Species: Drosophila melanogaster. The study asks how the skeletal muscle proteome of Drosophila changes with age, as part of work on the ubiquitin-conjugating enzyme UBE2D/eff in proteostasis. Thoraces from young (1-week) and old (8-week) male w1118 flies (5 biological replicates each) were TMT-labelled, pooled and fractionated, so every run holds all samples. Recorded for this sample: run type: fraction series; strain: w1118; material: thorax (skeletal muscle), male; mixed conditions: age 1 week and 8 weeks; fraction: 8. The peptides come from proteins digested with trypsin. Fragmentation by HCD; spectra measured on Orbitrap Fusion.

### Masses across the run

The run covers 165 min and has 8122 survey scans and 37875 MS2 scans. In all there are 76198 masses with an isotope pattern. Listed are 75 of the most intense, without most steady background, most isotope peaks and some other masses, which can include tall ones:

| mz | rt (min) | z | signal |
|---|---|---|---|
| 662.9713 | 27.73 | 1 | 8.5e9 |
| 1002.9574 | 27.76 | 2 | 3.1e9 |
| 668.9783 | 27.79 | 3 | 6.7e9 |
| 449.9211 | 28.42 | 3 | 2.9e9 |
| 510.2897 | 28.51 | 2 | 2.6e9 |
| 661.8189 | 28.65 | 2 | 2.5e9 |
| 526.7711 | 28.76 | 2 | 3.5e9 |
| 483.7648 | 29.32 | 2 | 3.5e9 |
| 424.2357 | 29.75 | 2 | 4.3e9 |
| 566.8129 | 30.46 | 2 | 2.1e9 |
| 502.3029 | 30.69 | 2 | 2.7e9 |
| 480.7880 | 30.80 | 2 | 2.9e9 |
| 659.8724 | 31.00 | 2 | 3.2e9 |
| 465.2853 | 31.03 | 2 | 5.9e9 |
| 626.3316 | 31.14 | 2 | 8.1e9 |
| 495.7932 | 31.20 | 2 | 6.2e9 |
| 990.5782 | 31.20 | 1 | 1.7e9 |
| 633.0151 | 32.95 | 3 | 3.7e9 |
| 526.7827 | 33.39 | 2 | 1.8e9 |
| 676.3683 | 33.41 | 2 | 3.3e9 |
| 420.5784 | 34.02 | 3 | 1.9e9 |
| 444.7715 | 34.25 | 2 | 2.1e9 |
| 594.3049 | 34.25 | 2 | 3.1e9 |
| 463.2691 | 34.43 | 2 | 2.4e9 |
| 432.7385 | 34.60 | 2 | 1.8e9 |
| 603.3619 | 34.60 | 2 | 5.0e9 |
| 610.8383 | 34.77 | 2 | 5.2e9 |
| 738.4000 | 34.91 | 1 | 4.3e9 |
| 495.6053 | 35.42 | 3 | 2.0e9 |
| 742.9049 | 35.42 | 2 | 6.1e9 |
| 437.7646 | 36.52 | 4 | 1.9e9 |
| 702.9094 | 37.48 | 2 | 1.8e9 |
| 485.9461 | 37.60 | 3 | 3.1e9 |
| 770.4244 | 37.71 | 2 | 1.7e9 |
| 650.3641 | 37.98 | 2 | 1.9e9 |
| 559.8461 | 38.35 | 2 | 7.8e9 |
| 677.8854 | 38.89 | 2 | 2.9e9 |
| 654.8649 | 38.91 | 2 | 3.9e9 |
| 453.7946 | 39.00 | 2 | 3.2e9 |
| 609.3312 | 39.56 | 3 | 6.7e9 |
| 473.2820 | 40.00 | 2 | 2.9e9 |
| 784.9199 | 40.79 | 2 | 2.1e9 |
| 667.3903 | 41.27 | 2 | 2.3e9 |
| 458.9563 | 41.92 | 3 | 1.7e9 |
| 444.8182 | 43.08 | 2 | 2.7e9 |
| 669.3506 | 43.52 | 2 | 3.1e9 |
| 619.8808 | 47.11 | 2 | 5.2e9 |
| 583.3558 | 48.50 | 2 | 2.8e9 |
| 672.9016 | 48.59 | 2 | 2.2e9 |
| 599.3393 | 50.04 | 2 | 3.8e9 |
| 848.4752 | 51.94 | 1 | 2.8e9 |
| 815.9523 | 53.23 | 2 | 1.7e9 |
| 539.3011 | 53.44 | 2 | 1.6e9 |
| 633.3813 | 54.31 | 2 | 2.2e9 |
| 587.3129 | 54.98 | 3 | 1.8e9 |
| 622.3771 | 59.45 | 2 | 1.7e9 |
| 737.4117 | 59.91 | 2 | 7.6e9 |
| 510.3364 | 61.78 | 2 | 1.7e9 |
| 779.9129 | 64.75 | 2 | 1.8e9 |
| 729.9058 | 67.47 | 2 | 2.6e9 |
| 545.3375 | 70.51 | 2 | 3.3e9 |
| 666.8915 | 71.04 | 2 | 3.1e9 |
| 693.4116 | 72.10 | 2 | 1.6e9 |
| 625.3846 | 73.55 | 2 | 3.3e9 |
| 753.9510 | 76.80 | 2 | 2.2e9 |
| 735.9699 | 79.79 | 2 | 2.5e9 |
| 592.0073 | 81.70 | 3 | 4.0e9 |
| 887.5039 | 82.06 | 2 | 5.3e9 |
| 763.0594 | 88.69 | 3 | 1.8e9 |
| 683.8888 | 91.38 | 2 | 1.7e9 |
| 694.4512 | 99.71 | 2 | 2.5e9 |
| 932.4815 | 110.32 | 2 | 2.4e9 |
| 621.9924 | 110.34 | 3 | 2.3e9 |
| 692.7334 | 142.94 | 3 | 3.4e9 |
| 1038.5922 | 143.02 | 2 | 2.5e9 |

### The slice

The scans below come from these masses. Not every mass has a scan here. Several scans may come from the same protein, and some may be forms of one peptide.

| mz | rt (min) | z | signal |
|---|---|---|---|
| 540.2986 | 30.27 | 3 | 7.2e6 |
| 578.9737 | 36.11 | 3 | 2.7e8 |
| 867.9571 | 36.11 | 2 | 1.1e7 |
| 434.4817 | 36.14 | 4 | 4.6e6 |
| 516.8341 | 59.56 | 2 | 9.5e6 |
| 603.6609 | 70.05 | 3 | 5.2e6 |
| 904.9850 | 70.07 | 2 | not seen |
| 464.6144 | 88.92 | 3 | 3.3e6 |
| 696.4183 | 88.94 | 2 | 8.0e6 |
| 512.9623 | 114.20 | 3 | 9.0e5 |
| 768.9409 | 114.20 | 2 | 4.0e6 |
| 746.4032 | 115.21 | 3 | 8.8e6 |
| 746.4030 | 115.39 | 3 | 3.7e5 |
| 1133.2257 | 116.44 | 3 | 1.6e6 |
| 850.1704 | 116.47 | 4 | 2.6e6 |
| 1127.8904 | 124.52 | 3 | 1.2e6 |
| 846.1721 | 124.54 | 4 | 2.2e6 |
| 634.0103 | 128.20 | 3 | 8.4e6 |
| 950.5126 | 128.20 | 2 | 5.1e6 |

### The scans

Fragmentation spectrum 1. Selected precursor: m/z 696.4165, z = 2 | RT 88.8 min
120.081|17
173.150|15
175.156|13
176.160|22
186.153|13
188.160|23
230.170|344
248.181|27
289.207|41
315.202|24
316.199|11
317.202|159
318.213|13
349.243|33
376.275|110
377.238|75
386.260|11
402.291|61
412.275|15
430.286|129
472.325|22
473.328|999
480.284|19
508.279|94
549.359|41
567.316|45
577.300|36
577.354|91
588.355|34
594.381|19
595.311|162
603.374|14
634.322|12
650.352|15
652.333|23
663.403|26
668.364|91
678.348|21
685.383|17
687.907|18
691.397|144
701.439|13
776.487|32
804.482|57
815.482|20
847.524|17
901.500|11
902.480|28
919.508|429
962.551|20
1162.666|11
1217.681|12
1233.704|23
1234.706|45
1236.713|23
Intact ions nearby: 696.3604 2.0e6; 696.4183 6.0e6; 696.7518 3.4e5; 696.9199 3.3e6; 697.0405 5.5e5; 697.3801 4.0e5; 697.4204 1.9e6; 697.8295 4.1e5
Fragment matches: {"immonium F": 120.08, "cleaved tag": 230.17, "a1": 289.21, "b1": 317.20, "y1": 376.28, "a2": 402.29, "b2-H2O": 412.28, "b2": 430.29, "y2": 473.33, "a3": 549.36, "b3": 577.35, "y3": 588.36, "a4": 663.40, "precursor-NH3²⁺": 687.91, "b4": 691.40, "y4": 701.44, "a5": 776.49, "b5": 804.48, "y5": 815.48, "b6-H2O": 901.50, "b6-NH3": 902.48, "b6": 919.51, "y6": 962.55}
Likeliest peptide: (+229.16)-SLFNLDPK(+229.16) - confident, 99%
Protein: GH14572p (Gbp2, Q7K533)

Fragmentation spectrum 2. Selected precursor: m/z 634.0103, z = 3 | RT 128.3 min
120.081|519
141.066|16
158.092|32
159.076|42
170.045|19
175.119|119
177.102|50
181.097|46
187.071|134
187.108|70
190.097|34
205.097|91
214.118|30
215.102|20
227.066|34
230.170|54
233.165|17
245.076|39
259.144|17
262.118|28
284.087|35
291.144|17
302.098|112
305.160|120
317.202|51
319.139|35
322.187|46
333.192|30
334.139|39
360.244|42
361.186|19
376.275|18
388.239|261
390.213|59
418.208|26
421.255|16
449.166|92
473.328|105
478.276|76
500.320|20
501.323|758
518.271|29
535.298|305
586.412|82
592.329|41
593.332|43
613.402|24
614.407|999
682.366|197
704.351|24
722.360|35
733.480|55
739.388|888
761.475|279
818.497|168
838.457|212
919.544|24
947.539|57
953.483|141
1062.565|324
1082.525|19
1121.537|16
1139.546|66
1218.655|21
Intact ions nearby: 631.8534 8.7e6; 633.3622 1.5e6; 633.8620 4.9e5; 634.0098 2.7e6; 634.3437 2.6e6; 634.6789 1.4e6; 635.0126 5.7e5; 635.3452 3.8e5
Fragment matches: {"immonium F": 120.08, "y1-NH3": 158.09, "internal-GE-CO": 159.08, "y1": 175.12, "internal-FG-CO": 177.10, "internal-GE": 187.07, "internal-DV-CO": 187.11, "internal-FG": 205.10, "internal-GGV": 214.12, "internal-DV": 215.10, "internal-ED-H2O": 227.07, "cleaved tag": 230.17, "internal-ED": 245.08, "internal-GFG": 262.12, "internal-GED-H2O": 284.09, "internal-GED": 302.10, "y2-NH3": 305.16, "b1": 317.20, "internal-GFGG": 319.14, "y2": 322.19, "internal-FGE": 334.14, "a2": 360.24, "internal-VGFG": 361.19, "b2": 388.24, "y3": 421.26, "internal-FGED": 449.17, "a3": 473.33, "y4": 478.28, "b3": 501.32, "y5-NH3": 518.27, "y5": 535.30, "a4": 586.41, "b4": 614.41, "y6": 682.37, "y7-NH3": 722.36, "a5": 733.48, "y7": 739.39, "b5": 761.48, "b6": 818.50, "y8": 838.46, "a7": 919.54, "b7": 947.54, "y9": 953.48, "b8": 1062.57, "y10": 1082.53, "y11-H2O": 1121.54, "y11": 1139.55, "b10": 1218.66}
Likeliest peptide: (+229.16)-SALLFGEDVGFGGVFR - confident, 99%
Protein: 2-oxoisovalerate dehydrogenase subunit beta, mitochondrial (CG17691-RE, H0RNB9)

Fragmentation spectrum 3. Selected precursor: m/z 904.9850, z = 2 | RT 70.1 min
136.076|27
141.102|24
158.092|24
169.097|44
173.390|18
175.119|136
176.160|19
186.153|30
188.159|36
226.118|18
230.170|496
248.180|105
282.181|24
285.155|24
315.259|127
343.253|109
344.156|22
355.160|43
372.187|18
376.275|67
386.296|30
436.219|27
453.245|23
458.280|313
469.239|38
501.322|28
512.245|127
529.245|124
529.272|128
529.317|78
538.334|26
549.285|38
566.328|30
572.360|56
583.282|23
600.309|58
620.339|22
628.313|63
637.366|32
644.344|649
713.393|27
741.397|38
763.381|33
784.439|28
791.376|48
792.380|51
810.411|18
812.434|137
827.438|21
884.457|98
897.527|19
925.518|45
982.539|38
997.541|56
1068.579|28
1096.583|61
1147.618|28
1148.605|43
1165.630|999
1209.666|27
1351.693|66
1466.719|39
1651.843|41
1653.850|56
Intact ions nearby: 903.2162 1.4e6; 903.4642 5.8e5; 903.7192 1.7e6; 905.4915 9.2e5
Fragment matches: {"internal-PA-CO": 141.10, "y1-NH3": 158.09, "internal-PA": 169.10, "y1": 175.12, "internal-PAG": 226.12, "cleaved tag": 230.17, "internal-PAI": 282.18, "internal-IGN": 285.16, "a1": 315.26, "b1": 343.25, "y3-NH3": 344.16, "internal-ADPA": 355.16, "internal-PAIGN": 453.25, "b2": 458.28, "a3": 501.32, "y5-NH3": 512.25, "y5": 529.27, "b3": 529.32, "internal-PAIGNL": 566.33, "y6-NH3": 583.28, "y6": 600.31, "b4": 644.34, "y7": 713.39, "b5": 741.40, "a6": 784.44, "y8-NH3": 810.41, "b6": 812.43, "y8": 827.44, "y9": 884.46, "a7": 897.53, "b7": 925.52, "b8": 982.54, "y10": 997.54, "y11": 1068.58, "b9": 1096.58, "y12-H2O": 1147.62, "y12-NH3": 1148.61, "y12": 1165.63, "b10": 1209.67, "y14": 1351.69, "y15": 1466.72}
Likeliest peptide: (+229.16)-IDADPAIGNLAPAGER - confident, 99%
Protein: CG12105 (CG12105, Q2XXT0)

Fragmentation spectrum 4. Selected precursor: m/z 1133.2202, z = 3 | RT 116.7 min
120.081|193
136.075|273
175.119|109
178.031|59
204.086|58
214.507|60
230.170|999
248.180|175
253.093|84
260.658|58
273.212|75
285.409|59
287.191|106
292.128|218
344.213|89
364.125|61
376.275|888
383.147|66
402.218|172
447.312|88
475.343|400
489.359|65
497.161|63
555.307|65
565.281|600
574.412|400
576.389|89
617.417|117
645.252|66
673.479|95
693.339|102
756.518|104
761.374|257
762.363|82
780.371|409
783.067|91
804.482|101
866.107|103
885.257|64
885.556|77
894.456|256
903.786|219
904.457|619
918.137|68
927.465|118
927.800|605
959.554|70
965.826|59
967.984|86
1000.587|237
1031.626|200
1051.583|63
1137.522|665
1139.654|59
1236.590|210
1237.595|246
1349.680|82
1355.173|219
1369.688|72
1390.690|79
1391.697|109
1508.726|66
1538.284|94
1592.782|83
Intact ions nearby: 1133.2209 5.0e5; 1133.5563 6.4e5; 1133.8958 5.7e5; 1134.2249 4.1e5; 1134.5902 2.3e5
Fragment matches: {"immonium F": 120.08, "immonium Y": 136.08, "cleaved tag": 230.17, "b1": 287.19, "y1": 376.28, "y2": 475.34, "internal-DEDH": 497.16, "b3": 565.28, "y3": 574.41, "y4": 673.48, "b4": 693.34, "y5-CH4SO": 756.52, "b5-H2O": 762.36, "b5": 780.37, "y6-CH4SO": 885.56, "y7-CH4SO": 1000.59, "b8": 1137.52, "b9": 1236.59, "b9 M+1": 1237.60, "b10": 1349.68}
Likeliest peptide: (+229.16)-GYDQSLEDVLNGAVFDEDHDEM(+15.99)VVVK(+229.16) - probable, 90%
Protein: GTP cyclohydrolase 1 (Pu, P48596)

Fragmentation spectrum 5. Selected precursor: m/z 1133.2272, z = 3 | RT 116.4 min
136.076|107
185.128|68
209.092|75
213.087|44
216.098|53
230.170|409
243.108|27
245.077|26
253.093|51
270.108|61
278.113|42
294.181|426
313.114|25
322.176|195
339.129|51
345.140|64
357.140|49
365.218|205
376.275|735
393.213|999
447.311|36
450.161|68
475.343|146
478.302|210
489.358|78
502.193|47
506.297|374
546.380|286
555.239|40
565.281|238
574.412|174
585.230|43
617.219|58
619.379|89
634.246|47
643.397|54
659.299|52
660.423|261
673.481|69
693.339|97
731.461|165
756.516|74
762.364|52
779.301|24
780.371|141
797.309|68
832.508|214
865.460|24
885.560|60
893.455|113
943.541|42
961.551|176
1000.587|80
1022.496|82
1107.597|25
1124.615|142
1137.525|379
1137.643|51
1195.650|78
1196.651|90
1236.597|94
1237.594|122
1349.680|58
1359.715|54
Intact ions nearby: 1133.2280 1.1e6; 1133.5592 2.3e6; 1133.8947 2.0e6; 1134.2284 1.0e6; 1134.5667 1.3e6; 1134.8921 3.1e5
The same precursor as scan 4 and at about the same time. The peaks in common include scan 4's b5, b8, b9, b10, y1, y2, y3 and y4.
Fragment matches: {"immonium Y": 136.08, "cleaved tag": 230.17, "internal-NGA": 243.11, "y1": 376.28, "y2": 475.34, "b3": 565.28, "y3": 574.41, "y4": 673.48, "b4": 693.34, "y5-CH4SO": 756.52, "b5-H2O": 762.36, "b5": 780.37, "a6": 865.46, "y6-CH4SO": 885.56, "b6": 893.46, "y7-CH4SO": 1000.59, "b7": 1022.50, "b8": 1137.53, "y8-CH4SO": 1137.64, "b9": 1236.60, "b9 M+1": 1237.59, "b10": 1349.68}
Likeliest peptide: (+229.16)-GYDQSLEDVLNGAVFDEDHDEM(+15.99)VVVK(+229.16) - probable, 90%
Protein: GTP cyclohydrolase 1 (Pu, P48596)

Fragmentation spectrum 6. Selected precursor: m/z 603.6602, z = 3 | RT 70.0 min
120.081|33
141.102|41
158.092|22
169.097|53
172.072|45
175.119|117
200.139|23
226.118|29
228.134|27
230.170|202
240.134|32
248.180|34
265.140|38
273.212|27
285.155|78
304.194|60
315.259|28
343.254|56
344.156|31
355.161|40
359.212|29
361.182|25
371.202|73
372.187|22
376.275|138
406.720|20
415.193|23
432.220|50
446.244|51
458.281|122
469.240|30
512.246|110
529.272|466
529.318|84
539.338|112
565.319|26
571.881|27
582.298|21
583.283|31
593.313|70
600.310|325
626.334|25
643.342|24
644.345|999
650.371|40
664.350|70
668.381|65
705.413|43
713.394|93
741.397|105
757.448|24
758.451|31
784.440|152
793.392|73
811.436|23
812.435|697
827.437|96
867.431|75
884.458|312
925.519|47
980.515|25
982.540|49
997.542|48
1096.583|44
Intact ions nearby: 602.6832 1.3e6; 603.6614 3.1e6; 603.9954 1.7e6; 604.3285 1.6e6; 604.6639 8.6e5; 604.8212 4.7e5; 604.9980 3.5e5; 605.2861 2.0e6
The same neutral mass as scan 3, in a different charge state and at about the same time. Shared peaks include scan 3's b9, y1, y5, y6, y7, y8, y9 and y10.
Fragment matches: {"internal-PA-CO": 141.10, "y1-NH3": 158.09, "internal-PA": 169.10, "internal-GN": 172.07, "y1": 175.12, "internal-NL-CO": 200.14, "internal-PAG": 226.12, "internal-NL": 228.13, "cleaved tag": 230.17, "internal-APA": 240.13, "y5²⁺": 265.14, "internal-IGN": 285.16, "a1": 315.26, "b1": 343.25, "y3-NH3": 344.16, "internal-ADPA": 355.16, "y3": 361.18, "y4-NH3": 415.19, "y4": 432.22, "b2": 458.28, "y5-NH3": 512.25, "y5": 529.27, "b3": 529.32, "y6-H2O": 582.30, "y6-NH3": 583.28, "y6": 600.31, "b4-H2O": 626.33, "b4": 644.35, "y7": 713.39, "b5": 741.40, "a6": 784.44, "b6": 812.44, "y8": 827.44, "y9-NH3": 867.43, "y9": 884.46, "b7": 925.52, "y10-NH3": 980.52, "b8": 982.54, "y10": 997.54, "b9": 1096.58}
Likeliest peptide: (+229.16)-IDADPAIGNLAPAGER - confident, 99%
Protein: CG12105 (CG12105, Q2XXT0)

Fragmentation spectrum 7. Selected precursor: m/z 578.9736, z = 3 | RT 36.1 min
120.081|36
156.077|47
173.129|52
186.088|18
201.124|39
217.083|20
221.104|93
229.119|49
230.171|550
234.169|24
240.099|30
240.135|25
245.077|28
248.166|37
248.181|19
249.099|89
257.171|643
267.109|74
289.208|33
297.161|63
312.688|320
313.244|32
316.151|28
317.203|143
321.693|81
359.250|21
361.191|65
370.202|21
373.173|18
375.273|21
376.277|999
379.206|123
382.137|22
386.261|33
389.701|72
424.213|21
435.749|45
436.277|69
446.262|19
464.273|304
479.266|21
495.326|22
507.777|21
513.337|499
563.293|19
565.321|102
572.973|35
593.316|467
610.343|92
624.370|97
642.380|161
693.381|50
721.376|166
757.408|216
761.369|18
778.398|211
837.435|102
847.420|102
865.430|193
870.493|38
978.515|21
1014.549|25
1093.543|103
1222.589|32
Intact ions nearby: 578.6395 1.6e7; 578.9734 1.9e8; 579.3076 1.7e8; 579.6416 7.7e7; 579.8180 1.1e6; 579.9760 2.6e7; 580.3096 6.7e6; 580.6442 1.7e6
Fragment matches: {"immonium F": 120.08, "internal-SL-CO": 173.13, "internal-QG": 186.09, "internal-SL": 201.12, "internal-DE-CO": 217.08, "internal-LD": 229.12, "cleaved tag": 230.17, "internal-DE": 245.08, "internal-EH-H2O": 249.10, "y2²⁺": 257.17, "internal-EH": 267.11, "a1": 289.21, "y3-H2O²⁺": 312.69, "internal-SLD": 316.15, "b1": 317.20, "y3²⁺": 321.69, "y1-NH3": 359.25, "y4-H2O²⁺": 370.20, "internal-GSLD": 373.17, "y1": 376.28, "y4²⁺": 379.21, "internal-DEH": 382.14, "y5²⁺": 435.75, "a2": 436.28, "b2-H2O": 446.26, "b2": 464.27, "y6²⁺": 479.27, "y2-H2O": 495.33, "y7²⁺": 507.78, "y2": 513.34, "y8-NH3²⁺": 563.29, "a3": 565.32, "precursor-H2O³⁺": 572.97, "b3": 593.32, "y3-H2O": 624.37, "y3": 642.38, "a4": 693.38, "b4": 721.38, "y4": 757.41, "b5-NH3": 761.37, "b5": 778.40, "a6": 837.44, "b6-H2O": 847.42, "b6": 865.43, "y5": 870.49, "b7": 978.52, "y7": 1014.55, "b8": 1093.54, "b9": 1222.59}
Likeliest peptide: (+229.16)-SFEQGSLDEHK(+229.16) - confident, 99%
Protein: Dipeptidyl peptidase 3 (DppIII, Q9VHR8)

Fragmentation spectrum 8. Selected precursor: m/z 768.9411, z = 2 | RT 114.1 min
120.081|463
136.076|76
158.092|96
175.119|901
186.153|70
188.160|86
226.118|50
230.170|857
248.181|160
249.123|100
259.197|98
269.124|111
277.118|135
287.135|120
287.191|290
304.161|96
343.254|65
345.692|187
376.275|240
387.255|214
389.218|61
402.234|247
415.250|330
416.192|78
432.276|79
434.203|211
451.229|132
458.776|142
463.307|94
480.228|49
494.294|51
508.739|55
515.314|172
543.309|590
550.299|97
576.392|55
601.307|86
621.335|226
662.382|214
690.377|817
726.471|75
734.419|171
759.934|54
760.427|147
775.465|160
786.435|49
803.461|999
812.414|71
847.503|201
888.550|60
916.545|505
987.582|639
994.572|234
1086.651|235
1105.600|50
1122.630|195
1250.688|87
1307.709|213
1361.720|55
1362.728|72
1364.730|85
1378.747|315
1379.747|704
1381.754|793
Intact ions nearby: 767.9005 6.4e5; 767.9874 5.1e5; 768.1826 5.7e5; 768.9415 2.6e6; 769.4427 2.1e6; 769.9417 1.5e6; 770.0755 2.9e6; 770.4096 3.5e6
Fragment matches: {"immonium F": 120.08, "y1-NH3": 158.09, "y1": 175.12, "cleaved tag": 230.17, "internal-FE-CO": 249.12, "a1": 259.20, "internal-FE": 277.12, "y2-NH3": 287.14, "b1": 287.19, "y2": 304.16, "a2": 387.26, "internal-QFL": 389.22, "b2": 415.25, "y3-NH3": 434.20, "y3": 451.23, "a3": 515.31, "b3": 543.31, "y4": 550.30, "y5": 621.34, "a4": 662.38, "b4": 690.38, "y6": 734.42, "precursor-H2O²⁺": 759.93, "precursor-NH3²⁺": 760.43, "a5": 775.47, "b5-NH3": 786.44, "b5": 803.46, "y7": 847.50, "a6": 888.55, "b6": 916.55, "b7": 987.58, "y8": 994.57, "b8": 1086.65, "y9-NH3": 1105.60, "y9": 1122.63, "y10": 1250.69}
Likeliest peptide: (+229.16)-GQQFLIAVFER - confident, 99%
Protein: Mitochondrial Rho GTPase (Miro, Q8IMX7)

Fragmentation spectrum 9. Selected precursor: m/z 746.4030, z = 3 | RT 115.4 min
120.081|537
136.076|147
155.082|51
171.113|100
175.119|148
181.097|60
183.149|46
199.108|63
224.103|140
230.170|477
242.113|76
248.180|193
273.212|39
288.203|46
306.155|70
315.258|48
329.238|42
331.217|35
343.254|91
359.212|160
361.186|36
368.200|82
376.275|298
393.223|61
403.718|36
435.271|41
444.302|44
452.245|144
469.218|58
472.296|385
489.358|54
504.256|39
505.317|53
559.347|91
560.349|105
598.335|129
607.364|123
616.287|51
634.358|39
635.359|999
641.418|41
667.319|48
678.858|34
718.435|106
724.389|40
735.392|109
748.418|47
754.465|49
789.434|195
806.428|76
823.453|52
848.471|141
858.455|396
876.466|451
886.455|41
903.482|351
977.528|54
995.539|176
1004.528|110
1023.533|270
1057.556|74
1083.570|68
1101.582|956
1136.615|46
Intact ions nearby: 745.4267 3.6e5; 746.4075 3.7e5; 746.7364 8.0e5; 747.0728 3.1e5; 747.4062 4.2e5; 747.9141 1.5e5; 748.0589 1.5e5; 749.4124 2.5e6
Fragment matches: {"immonium F": 120.08, "immonium Y": 136.08, "internal-PG": 155.08, "internal-PT-CO": 171.11, "y1": 175.12, "internal-PT-H2O": 181.10, "internal-PT": 199.11, "internal-PGS-H2O": 224.10, "cleaved tag": 230.17, "internal-PGS": 242.11, "y2": 288.20, "internal-PAH": 306.16, "a1": 331.22, "b1": 359.21, "y5²⁺": 368.20, "y6²⁺": 403.72, "y3": 435.27, "a2": 444.30, "y7²⁺": 452.25, "internal-PAHY": 469.22, "b2": 472.30, "internal-PTPAH": 504.26, "y4": 598.34, "a3": 607.36, "internal-PAHYF": 616.29, "b3": 635.36, "internal-PTPAHY": 667.32, "y5": 735.39, "b5": 789.43, "y6": 806.43, "a6": 848.47, "b6-H2O": 858.46, "b6": 876.47, "y7-NH3": 886.46, "y7": 903.48, "a7": 995.54, "y8": 1004.53, "b7": 1023.53, "y9-H2O": 1083.57, "y9": 1101.58, "b8": 1136.62}
Likeliest peptide: (+229.16)-ELYPGSFIPTPAHYFIR - confident, 99%
Protein: NAD-dependent protein deacetylase Sirt2 (Sirt2, Q9I7I7)

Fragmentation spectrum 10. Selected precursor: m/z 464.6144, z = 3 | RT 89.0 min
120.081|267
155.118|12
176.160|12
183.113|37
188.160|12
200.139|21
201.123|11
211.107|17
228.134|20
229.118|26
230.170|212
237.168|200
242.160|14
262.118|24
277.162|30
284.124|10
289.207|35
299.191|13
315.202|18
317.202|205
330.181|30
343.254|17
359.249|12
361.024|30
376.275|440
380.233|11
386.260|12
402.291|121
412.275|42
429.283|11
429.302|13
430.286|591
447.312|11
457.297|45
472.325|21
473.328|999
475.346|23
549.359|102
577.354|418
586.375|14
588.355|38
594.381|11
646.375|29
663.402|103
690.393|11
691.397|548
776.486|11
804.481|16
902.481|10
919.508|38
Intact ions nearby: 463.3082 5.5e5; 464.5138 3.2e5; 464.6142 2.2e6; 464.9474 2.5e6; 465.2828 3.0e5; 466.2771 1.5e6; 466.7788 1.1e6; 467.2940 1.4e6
Same neutral mass as scan 1, in a different charge state and at about the same time. Recurring here: scan 1's b2, b3, b4, b5, b6, y1, y2 and y3.
Fragment matches: {"immonium F": 120.08, "internal-NL-CO": 200.14, "internal-LD-CO": 201.12, "internal-NL": 228.13, "internal-LD": 229.12, "cleaved tag": 230.17, "y2²⁺": 237.17, "internal-FN": 262.12, "a1": 289.21, "b1": 317.20, "y1-NH3": 359.25, "y1": 376.28, "a2": 402.29, "b2-H2O": 412.28, "b2": 430.29, "y2": 473.33, "a3": 549.36, "b3": 577.35, "y3": 588.36, "a4": 663.40, "b4": 691.40, "a5": 776.49, "b5": 804.48, "b6-NH3": 902.48, "b6": 919.51}
Likeliest peptide: (+229.16)-SLFNLDPK(+229.16) - confident, 99%
Protein: GH14572p (Gbp2, Q7K533)

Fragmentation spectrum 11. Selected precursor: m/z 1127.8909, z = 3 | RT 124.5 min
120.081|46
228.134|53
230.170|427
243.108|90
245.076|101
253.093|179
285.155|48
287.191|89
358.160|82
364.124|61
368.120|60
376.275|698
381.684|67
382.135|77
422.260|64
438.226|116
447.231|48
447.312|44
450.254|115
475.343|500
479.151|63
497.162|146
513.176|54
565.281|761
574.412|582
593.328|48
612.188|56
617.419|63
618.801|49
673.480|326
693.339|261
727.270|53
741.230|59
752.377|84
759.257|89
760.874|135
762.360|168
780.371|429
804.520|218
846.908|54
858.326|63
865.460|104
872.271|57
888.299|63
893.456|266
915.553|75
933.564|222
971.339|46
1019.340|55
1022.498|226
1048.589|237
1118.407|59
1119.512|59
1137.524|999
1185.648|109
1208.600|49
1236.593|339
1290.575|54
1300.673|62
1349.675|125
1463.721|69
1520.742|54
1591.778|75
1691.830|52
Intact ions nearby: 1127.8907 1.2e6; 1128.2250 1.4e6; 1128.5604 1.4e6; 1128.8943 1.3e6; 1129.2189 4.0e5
Relative to scan 4, this peptide measures about 15.99 Da lighter. Shared peaks include scan 4's b5, b8, b9, b10, y1, y2, y3 and y4.
Fragment matches: {"immonium F": 120.08, "internal-LN": 228.13, "cleaved tag": 230.17, "internal-NGA": 243.11, "internal-ED": 245.08, "internal-DH": 253.09, "internal-LNG": 285.16, "b1": 287.19, "internal-LED": 358.16, "internal-EDH-H2O": 364.12, "internal-DHD": 368.12, "y1": 376.28, "internal-EDH": 382.14, "a2": 422.26, "b2": 450.25, "y2": 475.34, "internal-DEDH": 497.16, "internal-HDEM": 513.18, "b3": 565.28, "y3": 574.41, "y8²⁺": 593.33, "y4": 673.48, "b4": 693.34, "a5": 752.38, "b5-H2O": 762.36, "b5": 780.37, "y5": 804.52, "a6": 865.46, "b6": 893.46, "y6-H2O": 915.55, "y6": 933.56, "b7": 1022.50, "y7": 1048.59, "b8-H2O": 1119.51, "b8": 1137.52, "y8": 1185.65, "a9": 1208.60, "b9": 1236.59, "y9": 1300.67, "b10": 1349.68, "b11": 1463.72, "b12": 1520.74, "b13": 1591.78}
Likeliest peptide: (+229.16)-GYDQSLEDVLNGAVFDEDHDEMVVVK(+229.16) - confident, 99%
Protein: GTP cyclohydrolase 1 (Pu, P48596)

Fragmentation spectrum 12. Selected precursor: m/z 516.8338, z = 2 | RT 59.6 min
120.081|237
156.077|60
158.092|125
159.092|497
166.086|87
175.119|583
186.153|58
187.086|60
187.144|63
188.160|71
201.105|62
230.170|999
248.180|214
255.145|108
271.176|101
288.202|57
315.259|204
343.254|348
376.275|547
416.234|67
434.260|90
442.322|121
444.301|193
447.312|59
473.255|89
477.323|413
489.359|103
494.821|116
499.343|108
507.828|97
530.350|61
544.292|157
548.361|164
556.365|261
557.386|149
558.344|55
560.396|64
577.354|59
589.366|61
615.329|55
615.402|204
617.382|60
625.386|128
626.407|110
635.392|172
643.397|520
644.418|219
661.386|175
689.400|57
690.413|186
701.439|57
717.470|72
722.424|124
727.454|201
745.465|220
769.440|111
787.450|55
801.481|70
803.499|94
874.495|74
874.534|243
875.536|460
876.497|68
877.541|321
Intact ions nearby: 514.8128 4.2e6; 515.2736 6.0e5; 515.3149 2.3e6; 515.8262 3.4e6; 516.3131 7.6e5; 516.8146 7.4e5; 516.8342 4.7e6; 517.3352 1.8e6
Fragment matches: {"y1-NH3": 158.09, "y1": 175.12, "cleaved tag": 230.17, "y2-NH3": 271.18, "y2": 288.20, "a1": 315.26, "b1": 343.25, "b2": 444.30, "precursor-H2O²⁺": 507.83, "b3": 557.39, "y5": 589.37, "b4-H2O": 626.41, "b4": 644.42, "y6": 690.41, "a5": 717.47, "b5-H2O": 727.45, "b5": 745.47}
Likeliest peptide: (+229.16)-LTISTLR - probable, 85%
Protein: GH16463p (62D9.a, Q95R34)

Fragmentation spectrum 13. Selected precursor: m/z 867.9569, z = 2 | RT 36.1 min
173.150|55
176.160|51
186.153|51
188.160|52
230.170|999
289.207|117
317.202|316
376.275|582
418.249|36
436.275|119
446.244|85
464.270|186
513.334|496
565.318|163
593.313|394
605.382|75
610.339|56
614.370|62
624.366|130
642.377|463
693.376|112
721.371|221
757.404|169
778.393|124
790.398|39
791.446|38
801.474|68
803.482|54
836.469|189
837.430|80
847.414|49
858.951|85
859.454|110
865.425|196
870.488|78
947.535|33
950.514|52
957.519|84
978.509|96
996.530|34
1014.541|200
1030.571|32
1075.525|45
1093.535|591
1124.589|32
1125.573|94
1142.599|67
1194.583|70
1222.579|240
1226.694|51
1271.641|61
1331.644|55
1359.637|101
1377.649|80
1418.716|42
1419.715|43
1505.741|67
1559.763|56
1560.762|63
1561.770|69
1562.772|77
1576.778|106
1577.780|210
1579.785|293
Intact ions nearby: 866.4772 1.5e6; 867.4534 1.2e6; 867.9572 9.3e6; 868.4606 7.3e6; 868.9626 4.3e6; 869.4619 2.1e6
Same neutral mass as scan 7, at another charge and at about the same time. Shared peaks include that scan's b8, b9, y1, y2, y3, y4, y5 and y7.
Fragment matches: {"cleaved tag": 230.17, "a1": 289.21, "b1": 317.20, "y1": 376.28, "a2": 436.28, "b2": 464.27, "y2": 513.33, "a3": 565.32, "b3": 593.31, "y3-H2O": 624.37, "y3": 642.38, "a4": 693.38, "b4": 721.37, "y4": 757.40, "b5": 778.39, "a6": 837.43, "b6-H2O": 847.41, "precursor-H2O²⁺": 858.95, "precursor-H2O²⁺ M+1": 859.45, "b6": 865.43, "y5": 870.49, "a7": 950.51, "y6": 957.52, "b7": 978.51, "y7-H2O": 996.53, "y7": 1014.54, "b8-H2O": 1075.53, "b8": 1093.54, "y8-H2O": 1124.59, "y8-NH3": 1125.57, "y8": 1142.60, "a9": 1194.58, "b9": 1222.58, "y9": 1271.64, "a10": 1331.64, "b10": 1359.64, "y10": 1418.72, "y10 M+1": 1419.72}
Likeliest peptide: (+229.16)-SFEQGSLDEHK(+229.16) - confident, 99%
Protein: Dipeptidyl peptidase 3 (DppIII, Q9VHR8)

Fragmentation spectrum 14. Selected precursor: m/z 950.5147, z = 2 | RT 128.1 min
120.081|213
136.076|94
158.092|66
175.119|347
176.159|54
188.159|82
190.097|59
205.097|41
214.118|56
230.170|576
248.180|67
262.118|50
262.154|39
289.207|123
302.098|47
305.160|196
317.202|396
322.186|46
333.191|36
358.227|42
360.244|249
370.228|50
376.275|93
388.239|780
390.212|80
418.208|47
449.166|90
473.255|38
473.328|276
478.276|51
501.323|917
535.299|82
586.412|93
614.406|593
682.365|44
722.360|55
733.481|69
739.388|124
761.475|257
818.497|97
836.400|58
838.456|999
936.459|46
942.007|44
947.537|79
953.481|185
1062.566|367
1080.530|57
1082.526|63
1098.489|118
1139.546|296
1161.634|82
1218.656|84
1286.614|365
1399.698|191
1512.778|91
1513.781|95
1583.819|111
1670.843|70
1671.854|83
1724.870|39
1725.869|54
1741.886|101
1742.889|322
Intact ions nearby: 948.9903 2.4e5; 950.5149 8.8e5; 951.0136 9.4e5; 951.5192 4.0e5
The same neutral mass as scan 2, in a different charge state and at about the same time. The peaks in common include that scan's y4, y5, y6, y7, y8, y9, y10 and y11.
Fragment matches: {"immonium F": 120.08, "y1-NH3": 158.09, "y1": 175.12, "internal-FG": 205.10, "internal-GGV": 214.12, "cleaved tag": 230.17, "internal-GFG": 262.12, "a1": 289.21, "internal-GED": 302.10, "y2-NH3": 305.16, "b1": 317.20, "y2": 322.19, "a2": 360.24, "b2-H2O": 370.23, "b2": 388.24, "internal-FGED": 449.17, "a3": 473.33, "y4": 478.28, "b3": 501.32, "y5": 535.30, "a4": 586.41, "b4": 614.41, "y6": 682.37, "y7-NH3": 722.36, "a5": 733.48, "y7": 739.39, "b5": 761.48, "b6": 818.50, "y8": 838.46, "y9-NH3": 936.46, "b7": 947.54, "y9": 953.48, "b8": 1062.57, "y10": 1082.53, "y11": 1139.55, "b9": 1161.63, "b10": 1218.66, "y12": 1286.61, "y13": 1399.70, "y14": 1512.78, "y14 M+1": 1513.78, "y15": 1583.82}
Likeliest peptide: (+229.16)-SALLFGEDVGFGGVFR - confident, 99%
Protein: 2-oxoisovalerate dehydrogenase subunit beta, mitochondrial (CG17691-RE, H0RNB9)

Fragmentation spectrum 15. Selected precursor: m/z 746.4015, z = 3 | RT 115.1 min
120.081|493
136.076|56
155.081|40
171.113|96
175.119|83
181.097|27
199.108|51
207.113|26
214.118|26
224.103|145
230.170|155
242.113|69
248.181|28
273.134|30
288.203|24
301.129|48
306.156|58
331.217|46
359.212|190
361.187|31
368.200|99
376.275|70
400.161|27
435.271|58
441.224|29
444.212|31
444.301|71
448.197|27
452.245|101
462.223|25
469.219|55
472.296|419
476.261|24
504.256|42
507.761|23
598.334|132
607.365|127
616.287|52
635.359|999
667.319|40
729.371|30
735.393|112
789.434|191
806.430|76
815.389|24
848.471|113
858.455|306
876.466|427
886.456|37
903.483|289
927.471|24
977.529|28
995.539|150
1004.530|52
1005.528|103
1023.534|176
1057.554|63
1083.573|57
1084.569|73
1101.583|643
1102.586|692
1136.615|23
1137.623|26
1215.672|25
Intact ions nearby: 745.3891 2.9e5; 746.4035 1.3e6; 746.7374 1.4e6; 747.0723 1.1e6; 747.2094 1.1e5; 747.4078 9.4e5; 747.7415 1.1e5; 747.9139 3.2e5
Same precursor as scan 9 and at about the same time. Shared peaks include scan 9's y4, y5, y5²⁺, y6, y7, y7²⁺, y8 and y9.
Fragment matches: {"immonium F": 120.08, "immonium Y": 136.08, "internal-PG": 155.08, "internal-PT-CO": 171.11, "y1": 175.12, "internal-PT-H2O": 181.10, "internal-PT": 199.11, "internal-PGS-H2O": 224.10, "cleaved tag": 230.17, "internal-PGS": 242.11, "internal-HY-CO": 273.13, "y2": 288.20, "internal-HY": 301.13, "internal-PAH": 306.16, "a1": 331.22, "b1": 359.21, "y5²⁺": 368.20, "y3": 435.27, "a2": 444.30, "internal-HYF": 448.20, "y7²⁺": 452.25, "internal-PAHY": 469.22, "b2": 472.30, "internal-PTPAH": 504.26, "y4": 598.33, "a3": 607.37, "internal-PAHYF": 616.29, "b3": 635.36, "internal-PTPAHY": 667.32, "internal-PAHYFI": 729.37, "y5": 735.39, "b5": 789.43, "y6": 806.43, "a6": 848.47, "b6-H2O": 858.46, "b6": 876.47, "y7-NH3": 886.46, "y7": 903.48, "a7": 995.54, "y8": 1004.53, "b7-H2O": 1005.53, "b7": 1023.53, "y9-H2O": 1083.57, "y9-H2O M+1": 1084.57, "y9": 1101.58, "y9 M+1": 1102.59, "b8": 1136.62, "b8 M+1": 1137.62}
Likeliest peptide: (+229.16)-ELYPGSFIPTPAHYFIR - confident, 99%
Protein: NAD-dependent protein deacetylase Sirt2 (Sirt2, Q9I7I7)

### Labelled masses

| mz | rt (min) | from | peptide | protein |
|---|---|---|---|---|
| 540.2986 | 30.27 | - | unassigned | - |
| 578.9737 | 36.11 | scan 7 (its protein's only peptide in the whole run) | (+229.16)-SFEQGSLDEHK(+229.16) | DppIII (rests on one peptide) |
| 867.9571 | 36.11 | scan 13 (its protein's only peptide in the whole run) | (+229.16)-SFEQGSLDEHK(+229.16) | DppIII (rests on one peptide) |
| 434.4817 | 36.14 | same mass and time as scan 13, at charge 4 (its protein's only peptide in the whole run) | (+229.16)-SFEQGSLDEHK(+229.16) | DppIII (rests on one peptide) |
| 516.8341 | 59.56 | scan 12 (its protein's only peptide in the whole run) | (+229.16)-LTISTLR | 62D9.a (rests on one peptide) |
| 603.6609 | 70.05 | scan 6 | (+229.16)-IDADPAIGNLAPAGER | CG12105 (Q2XXT0) |
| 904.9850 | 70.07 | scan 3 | (+229.16)-IDADPAIGNLAPAGER | CG12105 (Q2XXT0) |
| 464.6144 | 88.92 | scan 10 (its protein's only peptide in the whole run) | (+229.16)-SLFNLDPK(+229.16) | Gbp2 (rests on one peptide) |
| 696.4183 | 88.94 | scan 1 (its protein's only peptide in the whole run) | (+229.16)-SLFNLDPK(+229.16) | Gbp2 (rests on one peptide) |
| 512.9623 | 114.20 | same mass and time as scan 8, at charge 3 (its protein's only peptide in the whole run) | (+229.16)-GQQFLIAVFER | Miro (rests on one peptide) |
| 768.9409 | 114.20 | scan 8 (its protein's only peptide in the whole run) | (+229.16)-GQQFLIAVFER | Miro (rests on one peptide) |
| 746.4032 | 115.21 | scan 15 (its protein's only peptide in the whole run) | (+229.16)-ELYPGSFIPTPAHYFIR | Sirt2 (rests on one peptide) |
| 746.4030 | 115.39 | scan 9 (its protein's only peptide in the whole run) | (+229.16)-ELYPGSFIPTPAHYFIR | Sirt2 (rests on one peptide) |
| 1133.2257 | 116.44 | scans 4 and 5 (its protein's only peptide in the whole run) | (+229.16)-GYDQSLEDVLNGAVFDEDHDEM(+15.99)VVVK(+229.16) | Pu (rests on one peptide) |
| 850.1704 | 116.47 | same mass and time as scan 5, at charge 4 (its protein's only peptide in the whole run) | (+229.16)-GYDQSLEDVLNGAVFDEDHDEM(+15.99)VVVK(+229.16) | Pu (rests on one peptide) |
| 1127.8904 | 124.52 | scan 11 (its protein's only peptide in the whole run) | (+229.16)-GYDQSLEDVLNGAVFDEDHDEMVVVK(+229.16) | Pu (rests on one peptide) |
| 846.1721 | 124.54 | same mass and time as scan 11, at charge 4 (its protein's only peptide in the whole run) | (+229.16)-GYDQSLEDVLNGAVFDEDHDEMVVVK(+229.16) | Pu (rests on one peptide) |
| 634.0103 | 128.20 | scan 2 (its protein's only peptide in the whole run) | (+229.16)-SALLFGEDVGFGGVFR | 2-oxoisovalerate dehydrogenase subunit beta, mitochondrial (H0RNB9) (rests on one peptide) |
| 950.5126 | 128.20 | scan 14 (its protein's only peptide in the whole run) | (+229.16)-SALLFGEDVGFGGVFR | 2-oxoisovalerate dehydrogenase subunit beta, mitochondrial (H0RNB9) (rests on one peptide) |